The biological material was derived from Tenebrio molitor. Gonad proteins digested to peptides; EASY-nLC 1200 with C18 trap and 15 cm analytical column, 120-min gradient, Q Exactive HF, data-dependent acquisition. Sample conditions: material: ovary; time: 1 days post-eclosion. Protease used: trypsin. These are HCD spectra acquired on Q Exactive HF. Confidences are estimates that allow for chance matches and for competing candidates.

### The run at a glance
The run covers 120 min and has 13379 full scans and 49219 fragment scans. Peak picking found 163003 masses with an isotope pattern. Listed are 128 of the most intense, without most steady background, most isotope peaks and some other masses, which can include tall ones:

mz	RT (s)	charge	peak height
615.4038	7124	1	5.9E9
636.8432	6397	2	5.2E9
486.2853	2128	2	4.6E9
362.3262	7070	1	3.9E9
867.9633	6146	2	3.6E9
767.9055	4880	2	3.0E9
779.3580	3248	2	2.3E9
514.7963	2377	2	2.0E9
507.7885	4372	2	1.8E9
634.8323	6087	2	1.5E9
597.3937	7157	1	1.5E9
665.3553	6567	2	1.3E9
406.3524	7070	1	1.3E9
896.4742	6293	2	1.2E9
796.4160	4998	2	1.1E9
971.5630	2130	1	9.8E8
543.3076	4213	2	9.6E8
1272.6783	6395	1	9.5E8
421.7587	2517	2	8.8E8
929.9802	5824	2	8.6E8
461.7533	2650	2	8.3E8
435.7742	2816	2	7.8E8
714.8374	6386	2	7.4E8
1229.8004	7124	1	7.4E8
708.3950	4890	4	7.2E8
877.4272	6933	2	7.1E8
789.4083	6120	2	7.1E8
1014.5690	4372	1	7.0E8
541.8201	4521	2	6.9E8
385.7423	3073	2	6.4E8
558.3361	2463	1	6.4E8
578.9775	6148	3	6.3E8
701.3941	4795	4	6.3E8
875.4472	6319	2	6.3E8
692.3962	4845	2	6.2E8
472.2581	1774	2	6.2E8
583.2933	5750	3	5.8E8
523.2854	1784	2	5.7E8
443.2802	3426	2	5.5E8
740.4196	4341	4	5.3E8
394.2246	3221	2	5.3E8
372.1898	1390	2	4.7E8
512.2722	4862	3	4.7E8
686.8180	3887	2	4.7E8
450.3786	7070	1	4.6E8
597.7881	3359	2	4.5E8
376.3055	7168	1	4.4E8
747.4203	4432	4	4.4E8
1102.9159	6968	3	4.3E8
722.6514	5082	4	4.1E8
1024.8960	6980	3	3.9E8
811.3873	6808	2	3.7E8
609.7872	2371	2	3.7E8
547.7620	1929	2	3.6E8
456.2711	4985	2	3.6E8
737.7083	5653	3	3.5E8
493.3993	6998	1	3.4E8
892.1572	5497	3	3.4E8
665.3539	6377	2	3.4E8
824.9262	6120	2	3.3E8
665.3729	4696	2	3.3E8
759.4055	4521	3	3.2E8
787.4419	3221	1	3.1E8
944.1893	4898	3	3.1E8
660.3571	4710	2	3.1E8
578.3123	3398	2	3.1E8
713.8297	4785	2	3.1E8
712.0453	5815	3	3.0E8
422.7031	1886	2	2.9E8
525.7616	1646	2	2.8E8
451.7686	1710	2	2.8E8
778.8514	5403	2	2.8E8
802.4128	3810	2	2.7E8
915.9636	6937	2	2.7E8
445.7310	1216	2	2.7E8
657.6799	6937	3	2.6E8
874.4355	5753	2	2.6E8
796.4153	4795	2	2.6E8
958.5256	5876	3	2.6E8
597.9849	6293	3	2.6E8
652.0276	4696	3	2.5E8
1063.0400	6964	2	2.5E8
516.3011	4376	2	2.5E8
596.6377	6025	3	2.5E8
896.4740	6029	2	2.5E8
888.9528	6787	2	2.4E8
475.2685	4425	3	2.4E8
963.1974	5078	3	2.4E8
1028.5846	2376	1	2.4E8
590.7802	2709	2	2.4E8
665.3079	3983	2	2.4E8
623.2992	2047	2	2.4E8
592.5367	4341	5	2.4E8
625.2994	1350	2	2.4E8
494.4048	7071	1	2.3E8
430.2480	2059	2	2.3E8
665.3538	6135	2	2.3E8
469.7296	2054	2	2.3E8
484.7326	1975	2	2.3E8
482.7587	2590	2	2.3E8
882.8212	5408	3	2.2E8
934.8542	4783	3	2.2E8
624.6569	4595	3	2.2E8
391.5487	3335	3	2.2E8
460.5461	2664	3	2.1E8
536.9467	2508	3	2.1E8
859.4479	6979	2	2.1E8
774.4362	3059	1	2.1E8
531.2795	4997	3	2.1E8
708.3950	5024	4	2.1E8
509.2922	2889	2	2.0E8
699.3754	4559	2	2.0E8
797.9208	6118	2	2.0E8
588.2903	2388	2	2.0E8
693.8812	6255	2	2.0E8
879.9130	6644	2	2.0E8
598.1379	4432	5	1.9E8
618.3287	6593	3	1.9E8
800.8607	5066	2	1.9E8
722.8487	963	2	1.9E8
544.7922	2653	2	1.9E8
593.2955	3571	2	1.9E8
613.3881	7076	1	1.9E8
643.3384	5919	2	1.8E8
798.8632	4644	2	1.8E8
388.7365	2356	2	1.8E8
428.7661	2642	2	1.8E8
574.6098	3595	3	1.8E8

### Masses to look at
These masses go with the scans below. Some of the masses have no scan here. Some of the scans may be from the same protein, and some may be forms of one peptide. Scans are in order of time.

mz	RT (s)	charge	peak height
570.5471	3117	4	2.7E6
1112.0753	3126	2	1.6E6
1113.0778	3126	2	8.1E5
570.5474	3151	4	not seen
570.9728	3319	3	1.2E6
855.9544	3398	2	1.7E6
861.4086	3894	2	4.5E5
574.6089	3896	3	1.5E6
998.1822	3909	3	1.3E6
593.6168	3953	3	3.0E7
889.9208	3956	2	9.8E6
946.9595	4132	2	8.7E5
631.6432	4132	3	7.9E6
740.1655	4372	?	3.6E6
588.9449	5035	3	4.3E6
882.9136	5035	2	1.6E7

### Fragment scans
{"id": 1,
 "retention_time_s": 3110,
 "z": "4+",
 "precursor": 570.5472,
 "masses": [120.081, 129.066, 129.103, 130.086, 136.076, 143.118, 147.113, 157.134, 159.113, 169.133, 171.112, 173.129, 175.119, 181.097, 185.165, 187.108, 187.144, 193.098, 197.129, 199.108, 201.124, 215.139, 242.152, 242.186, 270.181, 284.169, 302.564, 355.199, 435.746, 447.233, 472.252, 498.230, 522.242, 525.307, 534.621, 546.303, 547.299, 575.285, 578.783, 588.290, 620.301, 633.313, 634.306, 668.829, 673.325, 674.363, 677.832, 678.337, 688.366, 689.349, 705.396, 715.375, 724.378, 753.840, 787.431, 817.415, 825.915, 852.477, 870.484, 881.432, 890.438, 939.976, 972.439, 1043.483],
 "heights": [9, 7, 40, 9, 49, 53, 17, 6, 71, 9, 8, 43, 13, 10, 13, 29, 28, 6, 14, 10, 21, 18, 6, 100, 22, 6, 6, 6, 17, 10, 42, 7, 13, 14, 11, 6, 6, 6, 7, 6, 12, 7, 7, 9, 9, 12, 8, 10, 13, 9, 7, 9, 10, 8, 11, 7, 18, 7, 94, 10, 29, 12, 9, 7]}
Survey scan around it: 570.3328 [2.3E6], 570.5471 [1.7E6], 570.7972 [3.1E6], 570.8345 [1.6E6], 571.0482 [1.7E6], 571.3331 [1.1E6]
Peptide matches:
- SVITVEGNTLH[+57.0215]EVQKDPNGGK (unlikely, 25%)
- SVITVEGNTLHE[+57.0215]VQKDPNGGK (unlikely, 10%)
- another sequence or form (likely, 65%)
Positional isomers that this scan does not fully resolve.
From: Fatty acid-binding protein, muscle (GEV33_010106, A0A8J6HDJ3), if the peptide is right
Matched peaks (top candidate): y1-H2O 129.103, y1-NH3 130.086, y1 147.113, a2 159.113, b2 187.108, y5 472.252, y11²⁺ 633.313, y7 715.375, y15²⁺ 825.915, y16-H2O²⁺ 881.432, y16²⁺ 890.438, y17²⁺ 939.976

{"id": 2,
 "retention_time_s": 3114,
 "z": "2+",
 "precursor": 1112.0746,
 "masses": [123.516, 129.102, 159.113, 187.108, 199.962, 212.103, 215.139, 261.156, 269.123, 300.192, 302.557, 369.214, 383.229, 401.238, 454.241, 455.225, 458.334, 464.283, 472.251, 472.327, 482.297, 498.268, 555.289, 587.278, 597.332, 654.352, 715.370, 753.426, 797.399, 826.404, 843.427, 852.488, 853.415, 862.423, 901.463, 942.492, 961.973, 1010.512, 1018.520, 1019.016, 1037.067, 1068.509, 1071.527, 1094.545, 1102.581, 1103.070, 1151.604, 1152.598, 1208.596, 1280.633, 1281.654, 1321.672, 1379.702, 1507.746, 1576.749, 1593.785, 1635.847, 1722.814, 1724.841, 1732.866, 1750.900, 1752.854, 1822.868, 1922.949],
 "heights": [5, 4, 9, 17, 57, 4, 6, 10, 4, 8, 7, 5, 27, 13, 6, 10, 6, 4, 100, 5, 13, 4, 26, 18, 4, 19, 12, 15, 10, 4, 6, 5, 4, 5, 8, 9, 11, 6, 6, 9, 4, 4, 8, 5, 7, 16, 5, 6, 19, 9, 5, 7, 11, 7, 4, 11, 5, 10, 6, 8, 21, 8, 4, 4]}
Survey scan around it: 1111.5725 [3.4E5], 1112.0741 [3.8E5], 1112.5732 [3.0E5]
Peptide matches:
- SVITVEGNTLHEVQKDPNGGK with an M+1 precursor (confident, 99%)
From: Fatty acid-binding protein, muscle (GEV33_010106, A0A8J6HDJ3)
Matched peaks: y1-H2O 129.102, a2 159.113, b2 187.108, int. PN 212.103, int. IT 215.139, y3 261.156, int. PNG 269.123, b3 300.192, b4-H2O 383.229, b4 401.238, y5-NH3 455.225, y5 472.251, b5-H2O 482.297, y6 587.278, y7 715.370, y15²⁺ 797.399, y8-NH3 826.404, y8 843.427, y16-NH3²⁺ 853.415, b9 901.463, y9 942.492, y18²⁺ 961.973, y19²⁺ 1018.520, y19²⁺ iso1 1019.016, y10 1071.527, prec-H2O²⁺ 1102.581, prec-NH3²⁺ 1103.070, b11 1151.604, b11 iso1 1152.598, y11 1208.596, b12 1280.633, y12 1321.672, b13 1379.702, b14 1507.746, y15-NH3 1576.749, y15 1593.785, b15 1635.847, y16 1722.814, b16-H2O 1732.866, b16 1750.900, y18 1922.949

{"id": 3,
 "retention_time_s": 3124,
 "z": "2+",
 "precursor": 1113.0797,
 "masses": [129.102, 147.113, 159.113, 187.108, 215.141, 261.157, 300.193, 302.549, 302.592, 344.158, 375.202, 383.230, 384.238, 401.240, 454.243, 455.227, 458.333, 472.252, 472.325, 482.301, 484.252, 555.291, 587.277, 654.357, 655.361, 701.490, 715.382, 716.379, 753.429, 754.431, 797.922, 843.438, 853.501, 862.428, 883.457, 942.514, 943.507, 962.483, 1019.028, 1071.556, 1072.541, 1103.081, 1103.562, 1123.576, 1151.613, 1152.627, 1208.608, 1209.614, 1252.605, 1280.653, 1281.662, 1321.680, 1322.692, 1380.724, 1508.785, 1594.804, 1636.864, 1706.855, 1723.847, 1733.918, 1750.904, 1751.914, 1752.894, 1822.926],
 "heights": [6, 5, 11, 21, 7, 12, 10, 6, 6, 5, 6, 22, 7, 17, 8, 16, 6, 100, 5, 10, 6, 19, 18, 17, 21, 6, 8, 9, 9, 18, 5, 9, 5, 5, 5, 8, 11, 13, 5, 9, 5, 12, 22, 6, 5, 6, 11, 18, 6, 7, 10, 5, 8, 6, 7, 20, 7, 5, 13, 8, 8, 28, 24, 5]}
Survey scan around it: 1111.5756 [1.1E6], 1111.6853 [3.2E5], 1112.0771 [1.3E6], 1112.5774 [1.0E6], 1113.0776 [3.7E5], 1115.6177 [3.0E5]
Peptide matches:
- SVITVEGNTLHEVQKDPNGGK with an M+3 precursor (probable, 85%)
- SVITVEGN[+0.9840]TLHEVQKDPNGGK with an M+2 precursor (unlikely, 15%)
Either deamidation, or the instrument picked a heavier isotope.
From: Fatty acid-binding protein, muscle (GEV33_010106, A0A8J6HDJ3)
Matched peaks (top candidate): y1-H2O 129.102, y1 147.113, a2 159.113, b2 187.108, int. IT 215.141, y3 261.157, b3 300.193, y4 375.202, b4-H2O 383.230, b4 401.240, y5-NH3 455.227, y5 472.252, b5-H2O 482.301, y6 587.277, y7 715.382, y7 iso1 716.379, y8 843.438, b9-H2O 883.457, y9 942.514, y10 1071.556, prec-NH3²⁺ 1103.081, b11 1151.613, y11 1208.608, y11 iso1 1209.614, b12 1280.653, b12 iso1 1281.662, y12 1321.680, y12 iso1 1322.692, b16 1750.904, b16 iso1 1751.914

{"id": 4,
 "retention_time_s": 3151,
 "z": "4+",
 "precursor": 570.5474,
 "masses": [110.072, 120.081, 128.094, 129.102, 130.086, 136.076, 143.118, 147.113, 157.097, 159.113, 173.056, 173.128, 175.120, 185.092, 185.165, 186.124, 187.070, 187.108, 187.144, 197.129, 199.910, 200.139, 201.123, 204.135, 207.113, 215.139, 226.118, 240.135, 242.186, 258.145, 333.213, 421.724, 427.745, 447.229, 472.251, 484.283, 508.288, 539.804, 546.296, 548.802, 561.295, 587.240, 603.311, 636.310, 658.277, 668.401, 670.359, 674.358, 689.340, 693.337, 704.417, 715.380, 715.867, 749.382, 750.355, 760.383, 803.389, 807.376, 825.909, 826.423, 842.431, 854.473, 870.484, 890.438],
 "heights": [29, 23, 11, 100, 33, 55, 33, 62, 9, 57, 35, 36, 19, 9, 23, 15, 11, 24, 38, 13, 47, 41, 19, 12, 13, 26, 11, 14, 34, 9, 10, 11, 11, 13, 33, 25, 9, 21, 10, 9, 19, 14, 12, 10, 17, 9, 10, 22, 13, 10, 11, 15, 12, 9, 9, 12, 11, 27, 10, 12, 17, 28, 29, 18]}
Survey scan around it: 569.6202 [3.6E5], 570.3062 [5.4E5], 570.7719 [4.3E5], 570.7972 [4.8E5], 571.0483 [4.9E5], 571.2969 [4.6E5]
Peptide matches:
- SVITVEGNTLH[+57.0215]EVQKDPNGGK (unlikely, 20%)
- SVITVEGNTLHE[+57.0215]VQKDPNGGK (unlikely, 10%)
- another sequence or form (likely, 70%)
Positional isomers that this scan does not fully resolve.
From: Fatty acid-binding protein, muscle (GEV33_010106, A0A8J6HDJ3), if the peptide is right
Matched peaks (top candidate): immonium H 110.072, y1-H2O 129.102, y1-NH3 130.086, y1 147.113, a2 159.113, y2-H2O 186.124, b2 187.108, y2 204.135, y5 472.251, b16³⁺ 603.311, y7 715.380, y15²⁺ 825.909, y16²⁺ 890.438

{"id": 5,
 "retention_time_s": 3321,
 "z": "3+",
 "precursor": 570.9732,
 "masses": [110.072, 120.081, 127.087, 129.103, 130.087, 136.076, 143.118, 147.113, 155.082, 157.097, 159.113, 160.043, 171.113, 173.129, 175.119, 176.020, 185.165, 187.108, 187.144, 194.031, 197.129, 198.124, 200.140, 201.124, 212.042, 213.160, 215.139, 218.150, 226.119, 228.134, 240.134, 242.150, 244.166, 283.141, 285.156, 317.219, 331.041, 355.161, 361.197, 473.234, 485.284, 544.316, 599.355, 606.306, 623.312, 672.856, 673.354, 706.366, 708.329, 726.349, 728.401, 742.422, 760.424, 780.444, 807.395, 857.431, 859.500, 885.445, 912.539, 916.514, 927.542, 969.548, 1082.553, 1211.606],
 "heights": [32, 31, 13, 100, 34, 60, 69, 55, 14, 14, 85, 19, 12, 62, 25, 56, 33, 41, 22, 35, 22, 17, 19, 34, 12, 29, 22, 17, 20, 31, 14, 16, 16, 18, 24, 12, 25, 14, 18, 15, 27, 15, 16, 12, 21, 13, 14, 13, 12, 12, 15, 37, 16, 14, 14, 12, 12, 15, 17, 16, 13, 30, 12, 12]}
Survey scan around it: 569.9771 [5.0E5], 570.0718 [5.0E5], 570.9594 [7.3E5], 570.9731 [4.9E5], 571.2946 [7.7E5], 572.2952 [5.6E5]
Peptide matches:
- SVITVEGNTLH[+57.0215]EVQK (unlikely, 25%)
- SVITVEGNTLHE[+57.0215]VQK (unlikely, 10%)
- another sequence or form (likely, 65%)
Positional isomers that this scan does not fully resolve.
From: Fatty acid-binding protein, muscle (GEV33_010106, A0A8J6HDJ3), if the peptide is right
Matched peaks (top candidate): immonium H 110.072, y1-H2O 129.103, y1-NH3 130.087, y1 147.113, a2 159.113, b2 187.108, y10²⁺ 606.306, y12²⁺ 706.366, y9 1082.553, y10 1211.606

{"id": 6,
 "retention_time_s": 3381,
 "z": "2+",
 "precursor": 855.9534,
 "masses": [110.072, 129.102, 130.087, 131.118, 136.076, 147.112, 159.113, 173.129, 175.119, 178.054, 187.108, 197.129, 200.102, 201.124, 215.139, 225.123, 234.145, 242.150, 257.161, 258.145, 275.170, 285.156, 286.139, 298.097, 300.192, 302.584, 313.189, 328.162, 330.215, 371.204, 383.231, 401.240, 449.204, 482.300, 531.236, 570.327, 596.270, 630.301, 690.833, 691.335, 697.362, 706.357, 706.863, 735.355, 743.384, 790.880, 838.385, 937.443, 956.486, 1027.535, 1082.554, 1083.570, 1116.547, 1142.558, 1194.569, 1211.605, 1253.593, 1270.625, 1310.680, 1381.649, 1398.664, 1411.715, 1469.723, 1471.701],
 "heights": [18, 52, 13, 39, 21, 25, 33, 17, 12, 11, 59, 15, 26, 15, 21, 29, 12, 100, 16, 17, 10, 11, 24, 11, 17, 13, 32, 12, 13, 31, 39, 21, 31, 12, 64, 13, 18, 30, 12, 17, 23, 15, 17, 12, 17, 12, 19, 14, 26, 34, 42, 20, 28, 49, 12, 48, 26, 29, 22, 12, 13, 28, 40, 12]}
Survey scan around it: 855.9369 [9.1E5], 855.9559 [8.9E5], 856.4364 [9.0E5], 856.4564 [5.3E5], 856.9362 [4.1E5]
Peptide matches:
- SVITVEGNTLH[+57.0215]EVQK (possible, 50%)
- SVITVEGNTLHE[+57.0215]VQK (unlikely, 25%)
- another sequence or form (unlikely, 25%)
Positional isomers that this scan does not fully resolve.
From: Fatty acid-binding protein, muscle (GEV33_010106, A0A8J6HDJ3), if the peptide is right
Matched peaks (top candidate): immonium H 110.072, y1-H2O 129.102, y1-NH3 130.087, y1 147.112, a2 159.113, b2 187.108, y2-H2O 257.161, y2-NH3 258.145, y2 275.170, int. VEG 286.139, b3 300.192, b4-H2O 383.231, b4 401.240, b5-H2O 482.300, y5 697.362, y12²⁺ 706.357, y12²⁺ iso1 706.863, y9 1082.554, y10-NH3 1194.569, y10 1211.605, y11 1310.680, y12 1411.715

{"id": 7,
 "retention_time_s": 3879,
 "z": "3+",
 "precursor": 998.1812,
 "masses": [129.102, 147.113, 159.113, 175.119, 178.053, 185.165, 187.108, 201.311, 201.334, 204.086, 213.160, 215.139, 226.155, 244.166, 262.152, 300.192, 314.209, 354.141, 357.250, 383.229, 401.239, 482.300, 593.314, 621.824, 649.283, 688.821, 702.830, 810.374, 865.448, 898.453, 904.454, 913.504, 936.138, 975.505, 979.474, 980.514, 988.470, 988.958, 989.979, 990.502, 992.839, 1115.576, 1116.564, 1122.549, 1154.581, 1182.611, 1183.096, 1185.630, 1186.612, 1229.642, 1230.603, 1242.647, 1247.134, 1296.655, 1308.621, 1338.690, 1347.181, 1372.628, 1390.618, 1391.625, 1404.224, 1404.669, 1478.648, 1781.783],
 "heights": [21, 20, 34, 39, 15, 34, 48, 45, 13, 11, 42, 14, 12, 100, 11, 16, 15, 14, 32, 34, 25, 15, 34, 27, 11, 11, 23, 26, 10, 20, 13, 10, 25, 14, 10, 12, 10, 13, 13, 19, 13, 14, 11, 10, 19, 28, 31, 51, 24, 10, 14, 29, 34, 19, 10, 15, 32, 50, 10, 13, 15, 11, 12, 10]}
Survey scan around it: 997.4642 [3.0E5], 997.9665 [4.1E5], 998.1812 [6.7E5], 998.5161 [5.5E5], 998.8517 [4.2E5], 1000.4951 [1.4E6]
Peptide matches:
- SVITVEGNTLH[+57.0215]EVQKDPNGGKETVIDR (unlikely, 20%)
- SVITVEGNTLHE[+57.0215]VQKDPNGGKETVIDR (unlikely, 10%)
- SVITVEGNTLHEVQKD[+57.0215]PNGGKETVIDR (unlikely, 5%)
- another sequence or form (likely, 65%)
Positional isomers that this scan does not fully resolve.
From: Fatty acid-binding protein, muscle (GEV33_010106, A0A8J6HDJ3), if the peptide is right
Matched peaks (top candidate): a2 159.113, y1 175.119, b2 187.108, b3 300.192, int. VIT 314.209, b4-H2O 383.229, b4 401.239, b5-H2O 482.300, y11²⁺ 593.314, y24³⁺ 898.453, b16²⁺ 904.454, y21²⁺ 1182.611, y11 1185.630, y22²⁺ 1247.134, y23²⁺ 1296.655, y24²⁺ 1347.181

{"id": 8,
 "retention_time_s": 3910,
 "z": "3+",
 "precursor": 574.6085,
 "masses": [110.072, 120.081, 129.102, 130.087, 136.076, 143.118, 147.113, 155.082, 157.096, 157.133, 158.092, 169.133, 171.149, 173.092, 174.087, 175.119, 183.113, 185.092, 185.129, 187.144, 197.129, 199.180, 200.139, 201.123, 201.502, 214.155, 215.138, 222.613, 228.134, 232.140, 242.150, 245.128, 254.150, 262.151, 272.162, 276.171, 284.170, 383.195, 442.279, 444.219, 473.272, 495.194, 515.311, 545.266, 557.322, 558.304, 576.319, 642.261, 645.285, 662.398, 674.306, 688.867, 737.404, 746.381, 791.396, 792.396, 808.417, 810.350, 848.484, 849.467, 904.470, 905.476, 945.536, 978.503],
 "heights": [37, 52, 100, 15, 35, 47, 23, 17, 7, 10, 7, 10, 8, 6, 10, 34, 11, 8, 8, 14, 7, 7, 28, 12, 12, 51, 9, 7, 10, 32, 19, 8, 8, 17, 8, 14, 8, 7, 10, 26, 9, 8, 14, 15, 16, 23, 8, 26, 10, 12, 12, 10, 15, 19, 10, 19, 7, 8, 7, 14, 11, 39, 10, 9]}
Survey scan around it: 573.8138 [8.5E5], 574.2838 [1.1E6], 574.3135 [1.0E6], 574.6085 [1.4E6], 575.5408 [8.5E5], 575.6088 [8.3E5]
Peptide matches:
- FKPGVEFDQETPDGR (confident, 99%)
From: Fatty acid-binding protein, muscle (GEV33_010106, A0A8J6HDJ3)
Matched peaks: immonium F 120.081, y1-NH3 158.092, y3²⁺ 174.087, y1 175.119, y4²⁺ 222.613, y2 232.140, b2 276.171, y4 444.219, y5 545.266, y6 674.306

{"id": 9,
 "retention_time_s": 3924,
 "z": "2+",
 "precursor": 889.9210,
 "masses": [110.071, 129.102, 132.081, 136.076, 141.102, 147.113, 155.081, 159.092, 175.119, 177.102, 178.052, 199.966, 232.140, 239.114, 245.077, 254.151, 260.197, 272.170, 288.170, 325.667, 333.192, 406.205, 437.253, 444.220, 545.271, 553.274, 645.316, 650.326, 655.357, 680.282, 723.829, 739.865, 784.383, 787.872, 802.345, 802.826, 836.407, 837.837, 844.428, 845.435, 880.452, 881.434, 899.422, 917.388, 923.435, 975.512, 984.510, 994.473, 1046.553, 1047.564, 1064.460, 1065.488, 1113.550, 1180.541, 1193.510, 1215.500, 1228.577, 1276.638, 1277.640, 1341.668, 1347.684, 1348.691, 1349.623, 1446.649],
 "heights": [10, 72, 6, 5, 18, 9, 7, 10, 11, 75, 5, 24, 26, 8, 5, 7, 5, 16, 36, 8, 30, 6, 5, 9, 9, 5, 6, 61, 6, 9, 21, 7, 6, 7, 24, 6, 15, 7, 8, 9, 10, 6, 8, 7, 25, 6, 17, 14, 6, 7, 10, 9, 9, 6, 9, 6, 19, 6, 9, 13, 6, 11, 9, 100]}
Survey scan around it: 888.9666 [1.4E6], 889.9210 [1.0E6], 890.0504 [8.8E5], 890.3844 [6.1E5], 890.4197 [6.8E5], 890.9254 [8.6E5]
Against scan 8, this peptide measures about 57.02 Da heavier. Shared peaks include scan 8's y1, y2, y4 and y5. Shifted by that mass: scan 8's b2 to 333.192.
Peptide matches:
- [+57.0215]-FKPGVEFDQETPDGR (likely, 75%)
- another sequence or form (unlikely, 25%)
From: Fatty acid-binding protein, muscle (GEV33_010106, A0A8J6HDJ3), if the peptide is right
Matched peaks: y1 175.119, a1 177.102, y2 232.140, int. PGV 254.151, b2 333.192, y4 444.220, y5 545.271, b9²⁺ 553.274, y13²⁺ 723.829, y14²⁺ 787.872, b7-H2O 844.428, b7-NH3 845.435, y8 917.388, y9 1064.460, y10 1193.510, y13 1446.649

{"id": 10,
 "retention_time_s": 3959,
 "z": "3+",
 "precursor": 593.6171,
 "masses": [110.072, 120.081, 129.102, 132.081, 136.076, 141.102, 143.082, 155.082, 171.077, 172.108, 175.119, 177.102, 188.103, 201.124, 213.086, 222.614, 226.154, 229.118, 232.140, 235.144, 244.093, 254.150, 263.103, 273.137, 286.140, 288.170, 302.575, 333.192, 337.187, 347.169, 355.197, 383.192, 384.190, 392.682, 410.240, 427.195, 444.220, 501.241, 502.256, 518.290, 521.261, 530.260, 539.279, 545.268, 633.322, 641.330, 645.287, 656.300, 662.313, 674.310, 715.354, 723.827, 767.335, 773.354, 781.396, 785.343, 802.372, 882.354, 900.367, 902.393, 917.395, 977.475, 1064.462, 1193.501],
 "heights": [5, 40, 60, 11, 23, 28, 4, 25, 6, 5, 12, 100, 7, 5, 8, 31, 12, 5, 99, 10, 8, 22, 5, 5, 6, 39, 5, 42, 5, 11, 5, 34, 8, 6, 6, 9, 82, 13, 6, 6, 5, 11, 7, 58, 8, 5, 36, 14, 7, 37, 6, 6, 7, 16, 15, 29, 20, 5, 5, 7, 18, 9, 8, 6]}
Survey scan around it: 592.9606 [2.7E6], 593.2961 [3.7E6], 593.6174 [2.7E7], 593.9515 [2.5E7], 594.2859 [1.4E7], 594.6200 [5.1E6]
Against scan 8, this peptide measures about 57.03 Da heavier. Shared peaks include scan 8's y1, y2, y4, y4²⁺, y5 and y6. Moved by the same mass: that scan's b2 to 333.192.
Peptide matches:
- [+57.0215]-FKPGVEFDQETPDGR (likely, 70%)
- another sequence or form (unlikely, 30%)
From: Fatty acid-binding protein, muscle (GEV33_010106, A0A8J6HDJ3), if the peptide is right
Matched peaks: immonium F 120.081, int. PG 155.082, y1 175.119, a1 177.102, int. VE-CO 201.124, int. PD 213.086, y4²⁺ 222.614, int. KP 226.154, int. VE 229.118, y2 232.140, int. DQ 244.093, int. PGV 254.150, int. FD 263.103, y5²⁺ 273.137, int. GVE 286.140, b2 333.192, y3 347.169, int. PGVE 383.192, y7-H2O²⁺ 392.682, y4-NH3 427.195, y4 444.220, int. PGVEF 530.260, y5 545.268, int. PGVEFD 645.287, y6-H2O 656.300, y6 674.310, y13²⁺ 723.827, y7-NH3 785.343, y7 802.372, y8-NH3 900.367, y8 917.395, b8 977.475, y9 1064.462, y10 1193.501

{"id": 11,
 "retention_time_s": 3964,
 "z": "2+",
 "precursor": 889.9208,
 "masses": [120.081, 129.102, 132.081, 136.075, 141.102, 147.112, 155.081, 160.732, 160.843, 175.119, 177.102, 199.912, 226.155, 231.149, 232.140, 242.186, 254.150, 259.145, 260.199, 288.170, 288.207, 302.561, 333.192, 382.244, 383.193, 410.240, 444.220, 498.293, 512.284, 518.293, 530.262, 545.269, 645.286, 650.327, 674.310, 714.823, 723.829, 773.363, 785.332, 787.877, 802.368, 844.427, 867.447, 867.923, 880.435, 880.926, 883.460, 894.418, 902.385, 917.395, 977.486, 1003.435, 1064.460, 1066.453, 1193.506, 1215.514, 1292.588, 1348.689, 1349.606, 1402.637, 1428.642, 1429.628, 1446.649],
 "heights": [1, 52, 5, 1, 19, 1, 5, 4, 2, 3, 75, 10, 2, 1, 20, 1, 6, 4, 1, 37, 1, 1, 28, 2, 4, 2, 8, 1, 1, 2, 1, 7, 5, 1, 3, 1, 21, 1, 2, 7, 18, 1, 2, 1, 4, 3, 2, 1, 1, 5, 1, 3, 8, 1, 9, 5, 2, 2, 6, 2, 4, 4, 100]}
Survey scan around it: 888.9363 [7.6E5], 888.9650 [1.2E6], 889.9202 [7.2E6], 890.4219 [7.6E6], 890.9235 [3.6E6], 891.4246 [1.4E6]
Against scan 8, this peptide measures about 57.02 Da heavier. The peaks in common include that scan's y1, y2, y4, y5 and y6. Moved by the same mass: scan 8's b2 to 333.192.
Peptide matches:
- [+57.0215]-FKPGVEFDQETPDGR (probable, 85%)
- another sequence or form (unlikely, 15%)
From: Fatty acid-binding protein, muscle (GEV33_010106, A0A8J6HDJ3)
Matched peaks: immonium F 120.081, int. PG 155.081, y1 175.119, a1 177.102, int. KP 226.155, y2 232.140, int. PGV 254.150, b2 333.192, int. KPGV 382.244, int. PGVE 383.193, y4 444.220, int. PGVEF 530.262, y5 545.269, int. PGVEFD 645.286, y6 674.310, y13-H2O²⁺ 714.823, y13²⁺ 723.829, y14²⁺ 787.877, y7 802.368, b7-H2O 844.427, y8 917.395, y9 1064.460, y10 1193.506, y12 1349.606, y13-H2O 1428.642, y13-NH3 1429.628, y13 1446.649

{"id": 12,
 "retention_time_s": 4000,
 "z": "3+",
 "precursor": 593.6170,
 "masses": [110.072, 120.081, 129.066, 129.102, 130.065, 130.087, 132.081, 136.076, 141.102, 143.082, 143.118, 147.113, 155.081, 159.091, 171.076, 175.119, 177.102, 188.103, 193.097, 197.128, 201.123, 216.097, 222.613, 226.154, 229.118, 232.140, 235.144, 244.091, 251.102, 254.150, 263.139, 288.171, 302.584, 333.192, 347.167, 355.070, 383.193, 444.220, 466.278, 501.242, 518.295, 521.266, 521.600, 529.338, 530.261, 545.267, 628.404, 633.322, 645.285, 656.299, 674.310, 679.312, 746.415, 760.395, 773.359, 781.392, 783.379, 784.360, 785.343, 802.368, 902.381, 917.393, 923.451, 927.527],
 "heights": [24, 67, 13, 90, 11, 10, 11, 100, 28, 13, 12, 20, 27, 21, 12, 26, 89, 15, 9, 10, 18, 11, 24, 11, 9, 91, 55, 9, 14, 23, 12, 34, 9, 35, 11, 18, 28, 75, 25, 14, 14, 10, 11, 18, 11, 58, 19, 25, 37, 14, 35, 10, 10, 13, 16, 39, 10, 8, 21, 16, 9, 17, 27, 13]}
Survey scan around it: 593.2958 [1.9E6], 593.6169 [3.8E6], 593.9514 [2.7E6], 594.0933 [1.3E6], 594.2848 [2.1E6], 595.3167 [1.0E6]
The same neutral mass as scan 11, in a different charge state. Recurring here: scan 11's b2, y1, y2, y4, y5, y6, y7 and y8.
Peptide matches:
- [+57.0215]-FKPGVEFDQETPDGR (likely, 70%)
- another sequence or form (unlikely, 30%)
From: Fatty acid-binding protein, muscle (GEV33_010106, A0A8J6HDJ3), if the peptide is right
Matched peaks: immonium F 120.081, y1 175.119, a1 177.102, y4²⁺ 222.613, y2 232.140, int. PGV 254.150, b2 333.192, y3 347.167, int. PGVE 383.193, y4 444.220, int. PGVEF 530.261, y5 545.267, int. PGVEFD 645.285, y6-H2O 656.299, y6 674.310, y7-H2O 784.360, y7-NH3 785.343, y7 802.368, y8 917.393

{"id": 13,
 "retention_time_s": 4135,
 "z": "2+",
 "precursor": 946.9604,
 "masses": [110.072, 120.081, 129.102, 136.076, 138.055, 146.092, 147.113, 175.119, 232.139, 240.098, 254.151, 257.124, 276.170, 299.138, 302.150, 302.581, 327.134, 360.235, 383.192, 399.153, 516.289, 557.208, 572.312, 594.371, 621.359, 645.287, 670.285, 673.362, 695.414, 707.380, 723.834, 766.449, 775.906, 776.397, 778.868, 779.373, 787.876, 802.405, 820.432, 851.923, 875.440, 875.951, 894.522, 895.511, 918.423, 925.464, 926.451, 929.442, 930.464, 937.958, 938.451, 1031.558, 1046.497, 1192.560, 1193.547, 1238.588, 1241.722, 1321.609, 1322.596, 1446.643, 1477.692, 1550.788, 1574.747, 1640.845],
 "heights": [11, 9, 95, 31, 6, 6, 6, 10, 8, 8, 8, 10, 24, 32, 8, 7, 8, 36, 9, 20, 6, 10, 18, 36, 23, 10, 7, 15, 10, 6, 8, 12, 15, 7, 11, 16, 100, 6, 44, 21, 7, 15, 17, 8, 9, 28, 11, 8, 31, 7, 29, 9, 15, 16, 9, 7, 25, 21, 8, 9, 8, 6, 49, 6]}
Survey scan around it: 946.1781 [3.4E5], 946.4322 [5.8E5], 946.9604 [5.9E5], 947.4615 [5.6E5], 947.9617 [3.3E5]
Peptide matches:
- [+43.0058]-FKPGVEFDQETPDGRK (probable, 85%)
- another sequence or form (unlikely, 15%)
From: Fatty acid-binding protein, muscle (GEV33_010106, A0A8J6HDJ3)
Matched peaks: immonium F 120.081, y1-H2O 129.102, y1 147.113, int. PGV 254.151, b2-NH3 302.150, y3 360.235, int. PGVE 383.192, int. PGVEFD 645.287, y6 673.362, y14-H2O²⁺ 778.868, y14-H2O²⁺ iso1 779.373, y14²⁺ 787.876, y7 802.405, y15²⁺ 851.923, y8 930.464, prec-H2O²⁺ 937.958, prec-NH3²⁺ 938.451, y10 1192.560, b11 1321.609, y13 1477.692, y14 1574.747

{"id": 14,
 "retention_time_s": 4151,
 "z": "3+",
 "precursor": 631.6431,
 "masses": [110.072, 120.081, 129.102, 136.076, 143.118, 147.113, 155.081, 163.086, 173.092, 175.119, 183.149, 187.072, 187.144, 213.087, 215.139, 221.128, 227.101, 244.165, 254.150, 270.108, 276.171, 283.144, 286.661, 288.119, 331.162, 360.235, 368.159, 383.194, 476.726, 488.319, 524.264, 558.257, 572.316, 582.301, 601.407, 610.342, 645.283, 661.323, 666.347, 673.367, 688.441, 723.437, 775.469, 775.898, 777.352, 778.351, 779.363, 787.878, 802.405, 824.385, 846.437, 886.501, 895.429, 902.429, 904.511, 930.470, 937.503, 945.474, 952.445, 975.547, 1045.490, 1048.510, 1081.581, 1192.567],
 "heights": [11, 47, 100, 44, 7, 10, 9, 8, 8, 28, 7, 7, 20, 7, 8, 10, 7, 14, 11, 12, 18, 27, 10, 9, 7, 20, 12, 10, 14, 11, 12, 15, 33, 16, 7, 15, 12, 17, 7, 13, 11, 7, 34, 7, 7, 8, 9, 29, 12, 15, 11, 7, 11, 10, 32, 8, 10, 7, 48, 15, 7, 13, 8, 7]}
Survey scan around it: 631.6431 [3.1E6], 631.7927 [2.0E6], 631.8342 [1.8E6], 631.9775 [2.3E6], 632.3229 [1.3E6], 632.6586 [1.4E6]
Same neutral mass as scan 13, at another charge and at about the same time. Recurring here: that scan's y1, y3, y6, y7, y8, y10 and y14²⁺.
Peptide matches:
- [+43.0058]-FKPGVEFDQETPDGRK (probable, 85%)
- another sequence or form (unlikely, 15%)
From: Fatty acid-binding protein, muscle (GEV33_010106, A0A8J6HDJ3)
Matched peaks: immonium F 120.081, y1-H2O 129.102, y1 147.113, a1 163.086, int. PGV 254.150, int. PDG 270.108, b5²⁺ 286.661, y3 360.235, int. PGVE 383.194, b5 572.316, y6 673.367, y14-NH3²⁺ 779.363, y14²⁺ 787.878, y7 802.405, y8 930.470, y9 1045.490, y10 1192.567

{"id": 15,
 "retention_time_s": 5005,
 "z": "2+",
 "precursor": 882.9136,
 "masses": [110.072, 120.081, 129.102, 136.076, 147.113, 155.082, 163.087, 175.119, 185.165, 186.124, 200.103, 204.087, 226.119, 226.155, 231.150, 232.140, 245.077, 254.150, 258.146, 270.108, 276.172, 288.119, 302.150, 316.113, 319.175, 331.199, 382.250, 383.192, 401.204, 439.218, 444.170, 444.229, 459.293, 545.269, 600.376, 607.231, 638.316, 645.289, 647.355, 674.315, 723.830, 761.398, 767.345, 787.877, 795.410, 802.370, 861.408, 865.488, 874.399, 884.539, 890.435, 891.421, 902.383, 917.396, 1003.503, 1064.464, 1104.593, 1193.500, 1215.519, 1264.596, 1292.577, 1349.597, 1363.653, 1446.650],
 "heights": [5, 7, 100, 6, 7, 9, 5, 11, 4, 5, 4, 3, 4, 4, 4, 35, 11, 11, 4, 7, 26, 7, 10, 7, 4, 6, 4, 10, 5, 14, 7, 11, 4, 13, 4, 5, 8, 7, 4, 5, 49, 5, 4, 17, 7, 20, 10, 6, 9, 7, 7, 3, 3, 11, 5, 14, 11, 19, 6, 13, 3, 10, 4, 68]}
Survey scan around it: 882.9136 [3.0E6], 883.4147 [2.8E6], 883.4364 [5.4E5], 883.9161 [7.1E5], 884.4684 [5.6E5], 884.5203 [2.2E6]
Against scan 11, the neutral mass is about 14.01 Da lighter. The peaks in common include that scan's y7, y8, y9, y10, y12, y13, y13²⁺ and y14²⁺. Moved by the same mass: that scan's b2 to 319.175.
Peptide matches:
- [+43.0058]-FKPGVEFDQETPDGR (probable, 85%)
- another sequence or form (unlikely, 15%)
From: Fatty acid-binding protein, muscle (GEV33_010106, A0A8J6HDJ3)
Matched peaks: immonium F 120.081, int. PG 155.082, a1 163.087, y1 175.119, int. KP 226.155, y2 232.140, int. PGV 254.150, int. PDG 270.108, b2-NH3 302.150, b2 319.175, int. PGVE 383.192, y5 545.269, int. PGVEFD 645.289, y6 674.315, y13²⁺ 723.830, b13²⁺ 767.345, y14²⁺ 787.877, y7 802.370, prec-NH3²⁺ 874.399, y8 917.396, y9 1064.464, y10 1193.500, y11 1292.577, y12 1349.597, y13 1446.650

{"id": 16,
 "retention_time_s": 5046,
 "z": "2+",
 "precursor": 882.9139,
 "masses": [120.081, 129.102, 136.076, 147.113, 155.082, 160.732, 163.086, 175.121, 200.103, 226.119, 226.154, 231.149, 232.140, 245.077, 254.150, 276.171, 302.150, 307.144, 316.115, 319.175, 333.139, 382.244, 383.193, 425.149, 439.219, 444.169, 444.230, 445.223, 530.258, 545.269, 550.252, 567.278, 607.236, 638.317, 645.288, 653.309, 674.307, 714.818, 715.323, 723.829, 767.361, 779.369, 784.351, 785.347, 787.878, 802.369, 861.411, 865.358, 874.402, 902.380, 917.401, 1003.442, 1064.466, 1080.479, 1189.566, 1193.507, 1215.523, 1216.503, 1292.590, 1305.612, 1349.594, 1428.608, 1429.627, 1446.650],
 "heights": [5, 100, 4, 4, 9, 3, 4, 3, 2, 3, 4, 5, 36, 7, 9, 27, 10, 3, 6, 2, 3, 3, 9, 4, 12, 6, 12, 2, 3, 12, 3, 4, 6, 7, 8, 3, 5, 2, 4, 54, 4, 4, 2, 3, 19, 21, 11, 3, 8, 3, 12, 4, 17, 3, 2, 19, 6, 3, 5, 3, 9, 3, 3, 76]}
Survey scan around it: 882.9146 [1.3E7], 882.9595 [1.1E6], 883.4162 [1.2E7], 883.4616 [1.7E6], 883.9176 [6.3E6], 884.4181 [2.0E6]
The same precursor as scan 15. Recurring here: that scan's y8, y9, y10, y11, y12, y13, y13²⁺ and y14²⁺.
Peptide matches:
- [+43.0058]-FKPGVEFDQETPDGR (probable, 90%)
From: Fatty acid-binding protein, muscle (GEV33_010106, A0A8J6HDJ3)
Matched peaks: immonium F 120.081, int. PG 155.082, a1 163.086, y1 175.121, int. KP 226.154, y2 232.140, int. PGV 254.150, b2-NH3 302.150, b2 319.175, int. KPGV 382.244, int. PGVE 383.193, int. PGVEF 530.258, y5 545.269, int. PGVEFD 645.288, y6 674.307, y13-H2O²⁺ 714.818, y13-NH3²⁺ 715.323, y13²⁺ 723.829, y14-NH3²⁺ 779.369, y7-H2O 784.351, y7-NH3 785.347, y14²⁺ 787.878, y7 802.369, prec-NH3²⁺ 874.402, y8 917.401, y9 1064.466, y10 1193.507, y11 1292.590, y12 1349.594, y13-NH3 1429.627, y13 1446.650

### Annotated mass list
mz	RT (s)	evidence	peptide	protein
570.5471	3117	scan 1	SVITVEGNTLH[+57.0215]EVQKDPNGGK (only a guess)	Fatty acid-binding protein, muscle (A0A8J6HDJ3), if the peptide is right
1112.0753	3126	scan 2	SVITVEGNTLHEVQKDPNGGK with an M+1 precursor	Fatty acid-binding protein, muscle (A0A8J6HDJ3)
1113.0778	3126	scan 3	SVITVEGNTLHEVQKDPNGGK with an M+3 precursor	Fatty acid-binding protein, muscle (A0A8J6HDJ3)
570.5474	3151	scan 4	SVITVEGNTLH[+57.0215]EVQKDPNGGK (only a guess)	Fatty acid-binding protein, muscle (A0A8J6HDJ3), if the peptide is right
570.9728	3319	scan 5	SVITVEGNTLH[+57.0215]EVQK (only a guess)	Fatty acid-binding protein, muscle (A0A8J6HDJ3), if the peptide is right
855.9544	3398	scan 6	SVITVEGNTLH[+57.0215]EVQK (only a guess)	Fatty acid-binding protein, muscle (A0A8J6HDJ3), if the peptide is right
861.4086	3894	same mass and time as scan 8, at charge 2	FKPGVEFDQETPDGR	Fatty acid-binding protein, muscle (A0A8J6HDJ3)
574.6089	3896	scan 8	FKPGVEFDQETPDGR	Fatty acid-binding protein, muscle (A0A8J6HDJ3)
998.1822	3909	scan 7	SVITVEGNTLH[+57.0215]EVQKDPNGGKETVIDR (only a guess)	Fatty acid-binding protein, muscle (A0A8J6HDJ3), if the peptide is right
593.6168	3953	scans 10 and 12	[+57.0215]-FKPGVEFDQETPDGR (uncertain)	Fatty acid-binding protein, muscle (A0A8J6HDJ3), if the peptide is right
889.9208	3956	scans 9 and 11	[+57.0215]-FKPGVEFDQETPDGR	Fatty acid-binding protein, muscle (A0A8J6HDJ3)
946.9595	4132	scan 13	[+43.0058]-FKPGVEFDQETPDGRK	Fatty acid-binding protein, muscle (A0A8J6HDJ3)
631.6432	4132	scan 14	[+43.0058]-FKPGVEFDQETPDGRK	Fatty acid-binding protein, muscle (A0A8J6HDJ3)
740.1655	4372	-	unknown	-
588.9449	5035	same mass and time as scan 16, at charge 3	[+43.0058]-FKPGVEFDQETPDGR	Fatty acid-binding protein, muscle (A0A8J6HDJ3)
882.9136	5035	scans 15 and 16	[+43.0058]-FKPGVEFDQETPDGR	Fatty acid-binding protein, muscle (A0A8J6HDJ3)

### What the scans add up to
- Scans 2, 3, 8, 11, 13, 14, 15 and 16: 3 peptides of Fatty acid-binding protein, muscle (GEV33_010106, A0A8J6HDJ3). These scans cover residues 67-82 and 85-105 of its 137 residues. Scans 1, 4, 5, 6, 7, 9, 10 and 12 may belong here too.